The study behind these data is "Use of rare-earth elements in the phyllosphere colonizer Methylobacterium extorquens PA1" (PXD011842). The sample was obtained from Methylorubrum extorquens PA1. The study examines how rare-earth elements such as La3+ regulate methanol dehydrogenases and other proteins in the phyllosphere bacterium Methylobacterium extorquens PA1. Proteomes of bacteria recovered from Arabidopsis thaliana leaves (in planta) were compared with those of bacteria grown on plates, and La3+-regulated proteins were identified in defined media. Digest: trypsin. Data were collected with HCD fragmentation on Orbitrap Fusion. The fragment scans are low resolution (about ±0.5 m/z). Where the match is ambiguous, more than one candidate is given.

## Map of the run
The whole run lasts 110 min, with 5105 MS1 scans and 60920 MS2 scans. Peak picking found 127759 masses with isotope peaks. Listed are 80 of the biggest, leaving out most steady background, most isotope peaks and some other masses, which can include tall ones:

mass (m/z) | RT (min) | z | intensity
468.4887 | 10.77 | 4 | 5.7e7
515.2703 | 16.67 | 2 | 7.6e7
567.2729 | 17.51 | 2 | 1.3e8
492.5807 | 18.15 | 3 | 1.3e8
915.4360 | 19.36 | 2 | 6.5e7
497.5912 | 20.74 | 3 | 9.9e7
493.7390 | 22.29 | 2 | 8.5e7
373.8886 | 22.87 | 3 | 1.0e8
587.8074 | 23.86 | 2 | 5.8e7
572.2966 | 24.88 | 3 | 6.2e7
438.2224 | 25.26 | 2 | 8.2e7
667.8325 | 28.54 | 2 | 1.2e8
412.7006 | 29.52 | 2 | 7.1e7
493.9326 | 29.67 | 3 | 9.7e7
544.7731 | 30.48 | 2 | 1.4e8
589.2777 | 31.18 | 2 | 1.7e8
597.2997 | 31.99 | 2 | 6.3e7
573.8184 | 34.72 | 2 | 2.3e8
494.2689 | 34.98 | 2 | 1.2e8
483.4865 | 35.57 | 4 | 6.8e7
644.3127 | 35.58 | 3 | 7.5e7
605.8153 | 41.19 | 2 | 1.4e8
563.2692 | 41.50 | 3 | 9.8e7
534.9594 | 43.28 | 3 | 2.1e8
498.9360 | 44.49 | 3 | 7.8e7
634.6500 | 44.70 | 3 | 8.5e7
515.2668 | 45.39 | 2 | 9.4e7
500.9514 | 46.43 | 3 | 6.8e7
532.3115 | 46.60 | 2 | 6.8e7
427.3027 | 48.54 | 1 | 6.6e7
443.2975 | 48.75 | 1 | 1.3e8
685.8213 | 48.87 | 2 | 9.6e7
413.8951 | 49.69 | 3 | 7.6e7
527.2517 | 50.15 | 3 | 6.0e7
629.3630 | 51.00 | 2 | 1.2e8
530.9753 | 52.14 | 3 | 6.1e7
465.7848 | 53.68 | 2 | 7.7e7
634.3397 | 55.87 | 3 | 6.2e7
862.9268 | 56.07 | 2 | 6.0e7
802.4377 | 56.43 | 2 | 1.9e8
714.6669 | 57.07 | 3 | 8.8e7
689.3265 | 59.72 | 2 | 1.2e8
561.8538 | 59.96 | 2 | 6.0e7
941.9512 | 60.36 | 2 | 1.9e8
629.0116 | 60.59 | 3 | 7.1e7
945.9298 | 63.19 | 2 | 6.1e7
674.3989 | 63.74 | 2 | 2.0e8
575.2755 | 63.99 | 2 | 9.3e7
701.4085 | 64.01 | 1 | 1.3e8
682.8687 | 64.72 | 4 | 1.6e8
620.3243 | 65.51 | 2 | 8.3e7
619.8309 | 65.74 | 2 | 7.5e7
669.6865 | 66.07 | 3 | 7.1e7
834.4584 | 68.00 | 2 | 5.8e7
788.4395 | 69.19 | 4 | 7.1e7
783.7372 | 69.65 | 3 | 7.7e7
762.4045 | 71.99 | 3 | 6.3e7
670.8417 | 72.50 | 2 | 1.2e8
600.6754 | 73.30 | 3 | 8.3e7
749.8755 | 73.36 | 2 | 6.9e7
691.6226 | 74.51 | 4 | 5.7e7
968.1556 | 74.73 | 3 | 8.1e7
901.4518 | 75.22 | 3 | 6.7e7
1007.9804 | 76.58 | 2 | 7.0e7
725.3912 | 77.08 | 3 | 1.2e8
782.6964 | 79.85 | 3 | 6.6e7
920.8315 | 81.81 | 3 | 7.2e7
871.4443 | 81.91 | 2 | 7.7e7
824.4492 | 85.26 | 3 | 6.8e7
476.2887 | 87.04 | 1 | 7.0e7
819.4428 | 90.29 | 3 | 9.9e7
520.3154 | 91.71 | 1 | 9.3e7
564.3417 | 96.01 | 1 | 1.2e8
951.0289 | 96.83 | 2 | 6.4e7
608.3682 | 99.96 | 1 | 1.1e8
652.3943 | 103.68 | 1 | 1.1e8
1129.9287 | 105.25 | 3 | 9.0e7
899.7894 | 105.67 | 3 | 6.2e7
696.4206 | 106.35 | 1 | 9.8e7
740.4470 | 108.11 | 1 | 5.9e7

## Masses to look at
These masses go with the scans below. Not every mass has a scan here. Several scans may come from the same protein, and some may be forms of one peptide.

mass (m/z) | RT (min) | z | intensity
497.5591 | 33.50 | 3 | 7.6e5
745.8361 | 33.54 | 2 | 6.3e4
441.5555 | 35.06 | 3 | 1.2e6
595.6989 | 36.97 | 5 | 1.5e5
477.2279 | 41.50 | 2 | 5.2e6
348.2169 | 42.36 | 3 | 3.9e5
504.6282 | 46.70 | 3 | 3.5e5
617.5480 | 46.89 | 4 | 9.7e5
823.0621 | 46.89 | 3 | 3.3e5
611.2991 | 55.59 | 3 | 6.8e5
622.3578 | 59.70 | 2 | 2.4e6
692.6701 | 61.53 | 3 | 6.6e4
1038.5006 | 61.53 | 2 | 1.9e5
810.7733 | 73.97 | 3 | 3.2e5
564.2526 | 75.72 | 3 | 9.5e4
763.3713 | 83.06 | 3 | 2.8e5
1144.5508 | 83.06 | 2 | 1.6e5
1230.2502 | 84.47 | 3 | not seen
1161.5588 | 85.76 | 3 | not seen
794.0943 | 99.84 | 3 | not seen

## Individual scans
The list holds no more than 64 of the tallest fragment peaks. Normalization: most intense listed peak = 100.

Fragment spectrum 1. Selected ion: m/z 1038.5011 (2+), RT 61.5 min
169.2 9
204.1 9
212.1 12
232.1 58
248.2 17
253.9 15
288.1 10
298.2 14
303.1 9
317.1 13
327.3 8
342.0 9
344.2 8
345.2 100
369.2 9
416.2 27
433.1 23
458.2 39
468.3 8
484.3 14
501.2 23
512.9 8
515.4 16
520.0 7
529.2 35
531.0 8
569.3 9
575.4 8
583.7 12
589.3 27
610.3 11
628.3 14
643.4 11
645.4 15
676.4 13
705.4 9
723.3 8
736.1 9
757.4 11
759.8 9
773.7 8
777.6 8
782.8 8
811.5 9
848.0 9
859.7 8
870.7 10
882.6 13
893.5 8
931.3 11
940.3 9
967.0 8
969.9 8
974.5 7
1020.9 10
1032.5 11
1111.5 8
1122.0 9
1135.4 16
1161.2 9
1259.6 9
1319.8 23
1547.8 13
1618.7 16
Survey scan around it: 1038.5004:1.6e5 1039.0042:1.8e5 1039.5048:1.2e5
Peptide call: C(cam)AILAVEGENDDISGVGQTK, 0.99
Protein: Polyhydroxyalkanoate depolymerase, intracellular (Mchl_0605, B7L1Y3, Methylorubrum extorquens)
Peak identities:
a2 204.1
b2 232.1
y2 248.2
a3 317.1
b3 345.2
y4-NH3 416.2
y4 433.1
b4 458.2
a5 or y10-H2O++ 501.2
y5-NH3 515.4
b5 529.2
y6 589.3
b6-H2O 610.3
b6 628.3
y7 676.4
b7 757.4
a12 1259.6
y15 1547.8
y16 1618.7

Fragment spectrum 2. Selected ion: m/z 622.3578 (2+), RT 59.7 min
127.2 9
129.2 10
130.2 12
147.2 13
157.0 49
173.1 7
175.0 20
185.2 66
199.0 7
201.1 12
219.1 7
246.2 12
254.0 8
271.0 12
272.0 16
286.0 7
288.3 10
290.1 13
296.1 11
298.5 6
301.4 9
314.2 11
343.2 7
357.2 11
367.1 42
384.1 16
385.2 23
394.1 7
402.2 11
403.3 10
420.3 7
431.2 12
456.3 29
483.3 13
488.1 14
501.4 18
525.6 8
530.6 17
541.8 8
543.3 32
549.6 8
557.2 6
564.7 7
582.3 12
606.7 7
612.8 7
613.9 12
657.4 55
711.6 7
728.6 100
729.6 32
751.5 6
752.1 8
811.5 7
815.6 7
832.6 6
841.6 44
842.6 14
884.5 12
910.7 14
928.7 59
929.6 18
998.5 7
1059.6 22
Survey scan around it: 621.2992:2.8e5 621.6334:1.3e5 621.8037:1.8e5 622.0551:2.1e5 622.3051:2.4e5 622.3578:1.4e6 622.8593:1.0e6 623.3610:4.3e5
Peptide call: IAMSIANSPLVK, 0.99
Protein: Arginine biosynthesis bifunctional protein ArgJ (argJ, B7KZ22, Methylorubrum extorquens)
Peak identities:
y1 147.2
a2 157.0
b2 185.2
y2 246.2
a3 288.3
b4-H2O 385.2
b4 403.3
y4 456.3
y10++ 530.6
y5 543.3
y6 657.4
y7-NH3 711.6
y7 728.6
y7 13C 729.6
y8 841.6
y8 13C 842.6
y9 928.7
y9 13C 929.6
b10 998.5
y10 1059.6

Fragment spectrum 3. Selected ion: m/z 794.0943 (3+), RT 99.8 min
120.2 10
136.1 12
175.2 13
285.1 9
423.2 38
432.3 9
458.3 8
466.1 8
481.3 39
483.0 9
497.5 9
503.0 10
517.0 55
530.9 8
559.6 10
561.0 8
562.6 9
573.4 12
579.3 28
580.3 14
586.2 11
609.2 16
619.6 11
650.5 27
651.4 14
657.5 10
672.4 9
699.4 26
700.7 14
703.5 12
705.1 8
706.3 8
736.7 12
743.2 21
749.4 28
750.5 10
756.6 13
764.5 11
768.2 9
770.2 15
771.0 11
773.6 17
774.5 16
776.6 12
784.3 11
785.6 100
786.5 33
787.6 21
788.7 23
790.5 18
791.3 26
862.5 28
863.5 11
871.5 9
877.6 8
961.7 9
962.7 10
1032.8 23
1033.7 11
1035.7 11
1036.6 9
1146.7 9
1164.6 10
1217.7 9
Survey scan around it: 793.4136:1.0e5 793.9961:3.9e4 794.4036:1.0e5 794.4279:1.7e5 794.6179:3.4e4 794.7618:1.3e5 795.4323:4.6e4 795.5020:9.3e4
Peptide call: NRTDVLYVALAEGTQVAGVFTR, 0.99
Protein: Arginine biosynthesis bifunctional protein ArgJ (argJ, B7KZ22, Methylorubrum extorquens)
Peak identities:
imm(F) 120.2
imm(Y) 136.1
y1 175.2
y3 423.2
b8++ 481.3
b9++ 517.0
b10++ 573.4
y5 579.3
y5 13C 580.3
b5 586.2
y6 650.5
y6 13C 651.4
b6 699.4
y7 749.4
y7 13C 750.5
b7 862.5
b7 13C 863.5
y8 877.6
y10 1035.7
y11 1164.6
y12-H2O 1217.7

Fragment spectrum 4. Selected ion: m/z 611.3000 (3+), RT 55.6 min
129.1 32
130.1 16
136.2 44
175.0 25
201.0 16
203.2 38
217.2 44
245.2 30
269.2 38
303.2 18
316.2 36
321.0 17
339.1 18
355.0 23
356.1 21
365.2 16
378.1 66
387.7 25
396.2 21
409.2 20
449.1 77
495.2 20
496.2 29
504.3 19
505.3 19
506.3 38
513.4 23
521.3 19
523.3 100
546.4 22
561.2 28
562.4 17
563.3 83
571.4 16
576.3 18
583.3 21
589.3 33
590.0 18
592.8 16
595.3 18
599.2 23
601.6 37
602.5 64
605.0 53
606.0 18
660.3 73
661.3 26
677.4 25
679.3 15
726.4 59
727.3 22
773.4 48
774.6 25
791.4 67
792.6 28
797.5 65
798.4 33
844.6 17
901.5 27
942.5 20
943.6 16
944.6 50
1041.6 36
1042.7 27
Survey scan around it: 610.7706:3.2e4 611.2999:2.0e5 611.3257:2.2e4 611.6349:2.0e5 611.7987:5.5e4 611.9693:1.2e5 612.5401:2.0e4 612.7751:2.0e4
Peptide call: HSLANPGNPFAYGPYAR, 0.99
Protein: Polyhydroxyalkanoate depolymerase, intracellular (Mchl_0605, B7L1Y3, Methylorubrum extorquens)
Peak identities:
imm(Y) 136.2
y1 175.0
b7++ 339.1
b8++ 396.2
y3 or b4 409.2
b5-H2O 505.3
y4 506.3
y9++ 521.3
b5 523.3
y5 563.3
b7-NH3 660.3
b7-NH3 13C 661.3
b7 677.4
y6 726.4
y6 13C 727.3
b8 791.4
b8 13C 792.6
y7 797.5
y7 13C 798.4
y8 944.6
y9 1041.6
y9 13C 1042.7

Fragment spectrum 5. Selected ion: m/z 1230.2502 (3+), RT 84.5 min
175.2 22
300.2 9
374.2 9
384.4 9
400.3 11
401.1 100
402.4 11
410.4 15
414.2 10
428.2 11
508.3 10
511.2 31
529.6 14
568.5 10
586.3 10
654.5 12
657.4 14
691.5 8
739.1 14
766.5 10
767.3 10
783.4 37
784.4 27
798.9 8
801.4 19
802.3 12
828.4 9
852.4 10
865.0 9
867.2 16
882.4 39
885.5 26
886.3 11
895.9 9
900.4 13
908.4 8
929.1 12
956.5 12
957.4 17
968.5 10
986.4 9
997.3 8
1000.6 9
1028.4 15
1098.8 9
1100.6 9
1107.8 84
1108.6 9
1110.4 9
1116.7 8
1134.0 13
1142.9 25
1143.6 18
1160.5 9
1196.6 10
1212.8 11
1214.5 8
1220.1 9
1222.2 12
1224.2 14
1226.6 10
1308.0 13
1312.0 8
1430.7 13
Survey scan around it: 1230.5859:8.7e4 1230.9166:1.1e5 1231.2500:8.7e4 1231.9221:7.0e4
Peptide call: (pyro)-QTNTTGNTVDYIIAPGATGADTITTNSAAGGNAGQPER, 0.90
Protein: Uncharacterized protein (KEC54_14830, A0AAX3W965, Methylorubrum extorquens)
Peak identities:
y1 175.2
y3 401.1
b4 428.2
b5-H2O 511.2
y5 or b6 586.3
y6 657.4
b8-H2O 783.4
b8 801.4
b8 13C 802.3
y8 828.4
b9-H2O 882.4
y9 885.5
b9 900.4
y10 956.5
y24++ 1107.8
b11-H2O 1160.5
b25-H2O++ 1222.2
y15 1430.7

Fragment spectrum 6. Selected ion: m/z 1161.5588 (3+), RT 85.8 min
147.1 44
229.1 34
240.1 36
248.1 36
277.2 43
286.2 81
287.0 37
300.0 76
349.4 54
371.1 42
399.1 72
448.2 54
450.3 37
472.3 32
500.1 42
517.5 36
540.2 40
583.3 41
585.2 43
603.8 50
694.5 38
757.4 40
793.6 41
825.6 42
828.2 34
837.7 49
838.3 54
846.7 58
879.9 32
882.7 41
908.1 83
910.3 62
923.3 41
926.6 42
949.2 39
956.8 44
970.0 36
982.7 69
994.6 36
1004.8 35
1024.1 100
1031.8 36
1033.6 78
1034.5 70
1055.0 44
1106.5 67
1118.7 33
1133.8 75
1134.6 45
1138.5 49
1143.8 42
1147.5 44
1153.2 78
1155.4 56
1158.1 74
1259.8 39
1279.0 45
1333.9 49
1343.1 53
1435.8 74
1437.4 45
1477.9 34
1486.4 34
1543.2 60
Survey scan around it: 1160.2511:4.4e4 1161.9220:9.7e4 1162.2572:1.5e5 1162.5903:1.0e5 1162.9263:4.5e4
Peptide call: none found

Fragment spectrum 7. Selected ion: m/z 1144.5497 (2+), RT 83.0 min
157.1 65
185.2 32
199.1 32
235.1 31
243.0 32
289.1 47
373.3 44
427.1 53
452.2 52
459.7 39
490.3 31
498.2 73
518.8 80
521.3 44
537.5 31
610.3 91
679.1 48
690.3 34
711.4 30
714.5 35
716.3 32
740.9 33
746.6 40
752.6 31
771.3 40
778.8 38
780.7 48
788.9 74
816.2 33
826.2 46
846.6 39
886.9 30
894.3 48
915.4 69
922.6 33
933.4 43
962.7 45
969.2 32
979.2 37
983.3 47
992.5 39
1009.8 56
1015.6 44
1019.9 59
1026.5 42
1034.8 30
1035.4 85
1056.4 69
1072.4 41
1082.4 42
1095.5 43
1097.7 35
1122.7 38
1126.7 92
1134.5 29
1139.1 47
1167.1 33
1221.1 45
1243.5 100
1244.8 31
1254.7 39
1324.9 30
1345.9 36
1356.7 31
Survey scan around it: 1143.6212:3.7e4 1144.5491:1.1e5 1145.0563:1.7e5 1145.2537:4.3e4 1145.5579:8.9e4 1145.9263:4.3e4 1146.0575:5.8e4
Peptide call: ALQNAGYDVLSFDNGLSAYNR, 0.99
Protein: Response regulator (BK022_11570, A0A1S1P663, Methylorubrum extorquens)
Peak identities:
a2 157.1
y2 289.1
b4 427.1
y3 452.2
b5 498.2
y5 610.3
y8 894.3
y11 1243.5
y12 1356.7

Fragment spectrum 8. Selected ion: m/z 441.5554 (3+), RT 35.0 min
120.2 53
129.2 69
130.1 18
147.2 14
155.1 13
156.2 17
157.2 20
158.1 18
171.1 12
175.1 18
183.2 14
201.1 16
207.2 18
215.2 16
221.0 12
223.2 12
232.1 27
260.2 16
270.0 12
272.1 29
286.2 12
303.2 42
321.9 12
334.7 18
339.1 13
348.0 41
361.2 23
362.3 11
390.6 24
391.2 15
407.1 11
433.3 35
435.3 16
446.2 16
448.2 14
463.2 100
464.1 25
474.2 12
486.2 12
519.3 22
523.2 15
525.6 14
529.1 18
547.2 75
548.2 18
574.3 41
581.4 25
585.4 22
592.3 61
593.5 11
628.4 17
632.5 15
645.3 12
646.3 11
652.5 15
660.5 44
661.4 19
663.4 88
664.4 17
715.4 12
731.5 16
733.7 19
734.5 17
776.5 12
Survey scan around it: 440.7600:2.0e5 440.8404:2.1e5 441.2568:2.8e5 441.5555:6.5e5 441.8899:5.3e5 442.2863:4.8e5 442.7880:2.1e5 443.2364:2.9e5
Peptide call: KFDGVLAEC(cam)AGR, 0.99
Protein: Arginine biosynthesis bifunctional protein ArgJ (argJ, B7KZ22, Methylorubrum extorquens)
Peak identities:
imm(F) 120.2
y1 175.1
y2 232.1
y3-NH3 286.2
y3 303.2
b3 391.2
y4-NH3 446.2
b4 448.2
y4 463.2
y4 13C 464.1
b5 547.2
b5 13C 548.2
y5 592.3
y5 13C 593.5
b6 660.5
b6 13C 661.4
y6 663.4
y6 13C 664.4
b7 731.5
y7 776.5

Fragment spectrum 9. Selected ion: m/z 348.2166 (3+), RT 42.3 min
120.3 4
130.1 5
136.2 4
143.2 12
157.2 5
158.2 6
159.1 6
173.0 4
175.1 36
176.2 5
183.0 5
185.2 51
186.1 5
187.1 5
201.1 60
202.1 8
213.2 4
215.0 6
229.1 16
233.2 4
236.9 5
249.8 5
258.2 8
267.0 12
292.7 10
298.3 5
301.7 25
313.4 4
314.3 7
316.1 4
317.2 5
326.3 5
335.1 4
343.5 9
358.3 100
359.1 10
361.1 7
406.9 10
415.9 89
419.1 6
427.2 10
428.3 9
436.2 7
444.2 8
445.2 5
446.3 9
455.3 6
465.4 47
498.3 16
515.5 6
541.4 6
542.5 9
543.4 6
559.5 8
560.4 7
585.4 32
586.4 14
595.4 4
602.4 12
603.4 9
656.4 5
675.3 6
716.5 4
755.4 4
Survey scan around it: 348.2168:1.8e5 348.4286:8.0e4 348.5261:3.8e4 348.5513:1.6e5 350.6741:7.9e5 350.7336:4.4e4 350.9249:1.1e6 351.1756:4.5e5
Peptide call: LVDLSAIRR, 0.99
Protein: Polyhydroxyalkanoate depolymerase, intracellular (Mchl_0605, B7L1Y3, Methylorubrum extorquens)
Peak identities:
y1 175.1
a2 185.2
b2 213.2
y4++ 258.2
y5-H2O++ 292.7
y5++ 301.7
y6++ 358.3
y7-H2O++ 406.9
y7++ 415.9
y3-NH3 427.2
y3 444.2
y8++ 465.4
y4-NH3 498.3
y5 602.4

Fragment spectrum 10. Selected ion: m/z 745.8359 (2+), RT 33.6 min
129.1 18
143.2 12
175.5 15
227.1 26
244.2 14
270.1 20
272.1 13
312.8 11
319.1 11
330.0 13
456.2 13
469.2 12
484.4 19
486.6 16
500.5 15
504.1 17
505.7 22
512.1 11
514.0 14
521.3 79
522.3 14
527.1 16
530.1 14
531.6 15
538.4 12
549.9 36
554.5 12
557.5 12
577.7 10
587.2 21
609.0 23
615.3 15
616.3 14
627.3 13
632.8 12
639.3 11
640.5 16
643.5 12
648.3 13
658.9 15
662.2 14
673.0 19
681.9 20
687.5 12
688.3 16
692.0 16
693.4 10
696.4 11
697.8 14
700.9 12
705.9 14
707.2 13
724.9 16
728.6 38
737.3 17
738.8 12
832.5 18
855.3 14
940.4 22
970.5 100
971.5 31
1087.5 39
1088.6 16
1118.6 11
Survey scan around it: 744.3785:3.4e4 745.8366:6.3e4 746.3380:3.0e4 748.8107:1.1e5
Peptide call: SRC(cam)PSAPVDWC(cam)R, 0.99
Protein: Arginine biosynthesis bifunctional protein ArgJ (argJ, B7KZ22, Methylorubrum extorquens)
Peak identities:
b2-NH3 227.1
b2 244.2
b4-NH3 484.4
y3 521.3
y3 13C 522.3
y6 832.5
b8 855.3
b9 970.5
b9 13C 971.5
y9 1087.5
y9 13C 1088.6

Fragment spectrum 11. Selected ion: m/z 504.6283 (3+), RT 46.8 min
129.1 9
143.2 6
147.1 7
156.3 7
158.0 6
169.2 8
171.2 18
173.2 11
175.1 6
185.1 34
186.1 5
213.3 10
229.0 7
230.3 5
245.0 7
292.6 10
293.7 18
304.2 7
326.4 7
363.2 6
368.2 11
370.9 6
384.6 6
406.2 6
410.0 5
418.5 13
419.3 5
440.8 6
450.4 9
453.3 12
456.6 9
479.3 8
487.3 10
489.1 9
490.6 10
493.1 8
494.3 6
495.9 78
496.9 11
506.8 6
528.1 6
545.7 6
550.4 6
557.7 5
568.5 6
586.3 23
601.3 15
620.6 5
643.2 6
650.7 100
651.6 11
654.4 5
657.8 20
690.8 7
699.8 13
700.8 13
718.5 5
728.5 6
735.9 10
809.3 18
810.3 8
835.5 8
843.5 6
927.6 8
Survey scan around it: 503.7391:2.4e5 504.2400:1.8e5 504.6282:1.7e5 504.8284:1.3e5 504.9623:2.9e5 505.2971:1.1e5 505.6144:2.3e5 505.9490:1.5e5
Peptide call: LVAERPFLPAATAR, 0.99
Protein: Glycerol-3-phosphate dehydrogenase (glpD, A0A2N9AI43, Methylorubrum extorquens)
Peak identities:
y1 175.1
a2 185.1
b2 213.3
y6++ 293.7
y4 418.5
y5 489.1
y10++ 550.4
y6 586.3
y12++ 650.7

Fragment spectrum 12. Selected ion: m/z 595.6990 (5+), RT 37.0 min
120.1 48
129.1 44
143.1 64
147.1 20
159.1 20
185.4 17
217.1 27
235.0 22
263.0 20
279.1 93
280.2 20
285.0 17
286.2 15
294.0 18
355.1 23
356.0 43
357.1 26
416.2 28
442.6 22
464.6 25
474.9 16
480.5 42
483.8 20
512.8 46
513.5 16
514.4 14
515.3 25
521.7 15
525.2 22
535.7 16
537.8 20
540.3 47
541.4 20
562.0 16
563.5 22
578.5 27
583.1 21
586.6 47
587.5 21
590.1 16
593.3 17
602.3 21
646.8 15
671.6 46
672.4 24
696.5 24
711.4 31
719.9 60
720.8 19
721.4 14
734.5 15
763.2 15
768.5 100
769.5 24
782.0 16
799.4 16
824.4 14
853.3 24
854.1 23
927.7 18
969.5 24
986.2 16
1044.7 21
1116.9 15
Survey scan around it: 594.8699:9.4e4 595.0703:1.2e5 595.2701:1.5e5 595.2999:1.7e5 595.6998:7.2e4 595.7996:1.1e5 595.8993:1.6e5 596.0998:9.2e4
Peptide call: FDAQAHELGLAGAGTPPPKAENSEKPGER, 0.90
Protein: C-type cytochrome biogenesis protein CcmI (ccmI, A0AAX3WQA6, Methylorubrum extorquens)
Peak identities:
imm(F) 120.1
b2 263.0
y14+++ 512.8
b5-H2O 515.3
y5 586.6
y5 13C 587.5
y12++ 671.6
b15-H2O++ 711.4
y14++ 768.5
b7 799.4
b9 969.5

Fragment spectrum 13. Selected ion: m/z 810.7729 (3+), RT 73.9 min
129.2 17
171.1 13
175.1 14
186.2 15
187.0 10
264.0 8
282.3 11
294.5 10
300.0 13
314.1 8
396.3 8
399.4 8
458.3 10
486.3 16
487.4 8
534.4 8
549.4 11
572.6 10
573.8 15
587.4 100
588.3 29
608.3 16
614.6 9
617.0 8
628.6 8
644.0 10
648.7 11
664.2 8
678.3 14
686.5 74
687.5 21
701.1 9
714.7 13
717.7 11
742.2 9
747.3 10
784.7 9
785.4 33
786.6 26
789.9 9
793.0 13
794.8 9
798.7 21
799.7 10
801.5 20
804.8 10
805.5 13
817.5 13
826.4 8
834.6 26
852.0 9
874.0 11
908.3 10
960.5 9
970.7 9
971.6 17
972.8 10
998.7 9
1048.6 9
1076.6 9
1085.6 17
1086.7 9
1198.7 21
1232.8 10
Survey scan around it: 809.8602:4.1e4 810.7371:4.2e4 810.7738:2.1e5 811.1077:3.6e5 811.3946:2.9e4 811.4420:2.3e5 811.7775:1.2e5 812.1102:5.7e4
Peptide call: YGKPAFGLPTTVIDGQVVPVSER, 0.90
Protein: Polyhydroxyalkanoate depolymerase, intracellular (Mchl_0605, B7L1Y3, Methylorubrum extorquens)
Peak identities:
y1 175.1
y5++ 294.5
y5 587.4
y5 13C 588.3
b12++ 617.0
b6 664.2
y6 686.5
y6 13C 687.5
y7 785.4
precursor-H2O+++ 804.8
b8-NH3 817.5
b8 834.6
y9 970.7
y10 1085.6
y10 13C 1086.7
y11 1198.7
b12 1232.8

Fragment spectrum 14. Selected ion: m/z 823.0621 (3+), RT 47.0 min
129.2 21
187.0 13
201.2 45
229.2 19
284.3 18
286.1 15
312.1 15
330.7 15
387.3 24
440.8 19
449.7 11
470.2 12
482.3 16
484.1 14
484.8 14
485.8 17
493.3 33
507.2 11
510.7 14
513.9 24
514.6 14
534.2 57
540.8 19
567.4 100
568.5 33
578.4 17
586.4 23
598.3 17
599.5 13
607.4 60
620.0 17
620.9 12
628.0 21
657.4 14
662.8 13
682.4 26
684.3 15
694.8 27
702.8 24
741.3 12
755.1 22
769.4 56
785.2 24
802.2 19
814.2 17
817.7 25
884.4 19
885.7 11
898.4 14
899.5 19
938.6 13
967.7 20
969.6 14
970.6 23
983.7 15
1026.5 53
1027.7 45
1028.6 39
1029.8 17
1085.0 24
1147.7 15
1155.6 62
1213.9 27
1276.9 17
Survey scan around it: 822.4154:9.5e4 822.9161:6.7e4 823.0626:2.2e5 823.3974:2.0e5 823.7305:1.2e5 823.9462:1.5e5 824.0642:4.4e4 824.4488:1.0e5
Peptide call: DGEGANKLVTVEVEGAESDPSAHR, 0.99
Protein: Arginine biosynthesis bifunctional protein ArgJ (argJ, B7KZ22, Methylorubrum extorquens)
Peak identities:
y5++ 284.3
y2 312.1
y4 470.2
b10++ 493.3
y10++ 513.9
y5 567.4
y5 13C 568.5
y11++ 578.4
b12++ 607.4
y12++ 628.0
y6 682.4
y7 769.4
b9 884.4
y8 898.4
y9 969.6
y10 1026.5
y11 1155.6

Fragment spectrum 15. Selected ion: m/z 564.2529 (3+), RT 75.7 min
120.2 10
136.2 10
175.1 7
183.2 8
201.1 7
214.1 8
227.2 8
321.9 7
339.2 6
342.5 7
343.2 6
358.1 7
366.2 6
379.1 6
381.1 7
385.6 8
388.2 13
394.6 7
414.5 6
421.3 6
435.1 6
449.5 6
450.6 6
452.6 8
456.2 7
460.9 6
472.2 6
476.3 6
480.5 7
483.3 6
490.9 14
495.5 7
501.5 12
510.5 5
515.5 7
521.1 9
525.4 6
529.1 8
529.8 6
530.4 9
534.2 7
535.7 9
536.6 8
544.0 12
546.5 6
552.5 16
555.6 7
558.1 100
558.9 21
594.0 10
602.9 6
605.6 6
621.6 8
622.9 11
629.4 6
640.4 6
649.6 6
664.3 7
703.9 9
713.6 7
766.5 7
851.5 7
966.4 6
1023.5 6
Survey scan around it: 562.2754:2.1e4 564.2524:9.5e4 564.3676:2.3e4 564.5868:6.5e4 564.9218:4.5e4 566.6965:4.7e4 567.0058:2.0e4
Peptide call: unknown

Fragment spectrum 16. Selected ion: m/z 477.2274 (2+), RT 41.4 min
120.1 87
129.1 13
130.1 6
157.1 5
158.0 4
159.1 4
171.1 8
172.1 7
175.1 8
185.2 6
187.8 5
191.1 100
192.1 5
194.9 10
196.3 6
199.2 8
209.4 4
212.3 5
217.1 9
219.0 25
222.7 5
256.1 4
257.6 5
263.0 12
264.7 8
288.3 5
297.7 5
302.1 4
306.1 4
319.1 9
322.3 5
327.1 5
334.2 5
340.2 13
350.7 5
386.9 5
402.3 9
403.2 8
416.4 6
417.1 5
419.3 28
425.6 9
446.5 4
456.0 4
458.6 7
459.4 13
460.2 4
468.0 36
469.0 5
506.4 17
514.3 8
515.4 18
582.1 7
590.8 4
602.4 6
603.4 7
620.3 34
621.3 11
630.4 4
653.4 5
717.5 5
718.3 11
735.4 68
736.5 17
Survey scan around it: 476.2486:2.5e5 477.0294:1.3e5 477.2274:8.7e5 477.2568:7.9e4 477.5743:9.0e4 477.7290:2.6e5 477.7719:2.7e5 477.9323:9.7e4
Peptide call: AFDNSPFR, 0.99
Protein: Bax inhibitor-1/YccA family protein (KEC54_12800, A0AAX3WLC9, Methylorubrum extorquens)
Peak identities:
imm(F) 120.1
y1 175.1
a2 191.1
b2 219.0
a3 306.1
y2 322.3
b3 334.2
y3-NH3 402.3
y3 419.3
precursor-H2O++ 468.0
y4 506.4
y5-H2O 602.4
y5-NH3 603.4
y5 620.3
y5 13C 621.3
y6-NH3 718.3
y6 735.4
y6 13C 736.5

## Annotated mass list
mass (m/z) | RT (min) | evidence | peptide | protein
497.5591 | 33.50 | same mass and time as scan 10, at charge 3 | SRC(cam)PSAPVDWC(cam)R | argJ
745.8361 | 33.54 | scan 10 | SRC(cam)PSAPVDWC(cam)R | argJ
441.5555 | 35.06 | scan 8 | KFDGVLAEC(cam)AGR | argJ
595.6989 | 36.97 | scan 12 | FDAQAHELGLAGAGTPPPKAENSEKPGER | ccmI
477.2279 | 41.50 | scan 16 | AFDNSPFR | Bax inhibitor-1/YccA family protein (A0AAX3WLC9)
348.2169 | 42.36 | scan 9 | LVDLSAIRR | Polyhydroxyalkanoate depolymerase, intracellular (B7L1Y3)
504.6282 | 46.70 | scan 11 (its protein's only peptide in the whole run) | LVAERPFLPAATAR | glpD (rests on one peptide)
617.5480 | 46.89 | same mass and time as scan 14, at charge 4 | DGEGANKLVTVEVEGAESDPSAHR | argJ
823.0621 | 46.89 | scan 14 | DGEGANKLVTVEVEGAESDPSAHR | argJ
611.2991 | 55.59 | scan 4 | HSLANPGNPFAYGPYAR | Polyhydroxyalkanoate depolymerase, intracellular (B7L1Y3)
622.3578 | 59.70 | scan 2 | IAMSIANSPLVK | argJ
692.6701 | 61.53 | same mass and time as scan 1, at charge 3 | C(cam)AILAVEGENDDISGVGQTK | Polyhydroxyalkanoate depolymerase, intracellular (B7L1Y3)
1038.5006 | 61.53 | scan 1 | C(cam)AILAVEGENDDISGVGQTK | Polyhydroxyalkanoate depolymerase, intracellular (B7L1Y3)
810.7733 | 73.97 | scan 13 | YGKPAFGLPTTVIDGQVVPVSER | Polyhydroxyalkanoate depolymerase, intracellular (B7L1Y3)
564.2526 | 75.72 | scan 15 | unknown | -
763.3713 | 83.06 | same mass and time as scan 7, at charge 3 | ALQNAGYDVLSFDNGLSAYNR | Response regulator (A0A1S1P663)
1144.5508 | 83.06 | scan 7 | ALQNAGYDVLSFDNGLSAYNR | Response regulator (A0A1S1P663)
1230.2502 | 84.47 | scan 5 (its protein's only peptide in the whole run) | (pyro)-QTNTTGNTVDYIIAPGATGADTITTNSAAGGNAGQPER | Uncharacterized protein (A0AAX3W965) (rests on one peptide)
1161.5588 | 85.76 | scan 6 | unknown | -
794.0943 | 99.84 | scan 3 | NRTDVLYVALAEGTQVAGVFTR | argJ

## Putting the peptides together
- Scans 1, 4, 9 and 13: 4 peptides of Polyhydroxyalkanoate depolymerase, intracellular (Mchl_0605, B7L1Y3, Methylorubrum extorquens). These scans cover residues 27-43, 59-81 and 334-362 of its 414 residues.
- Scans 2, 3, 8, 10 and 14: 5 peptides of Arginine biosynthesis bifunctional protein ArgJ (argJ, B7KZ22, Methylorubrum extorquens). These scans cover residues 36-69, 134-145 and 284-319 of its 414 residues.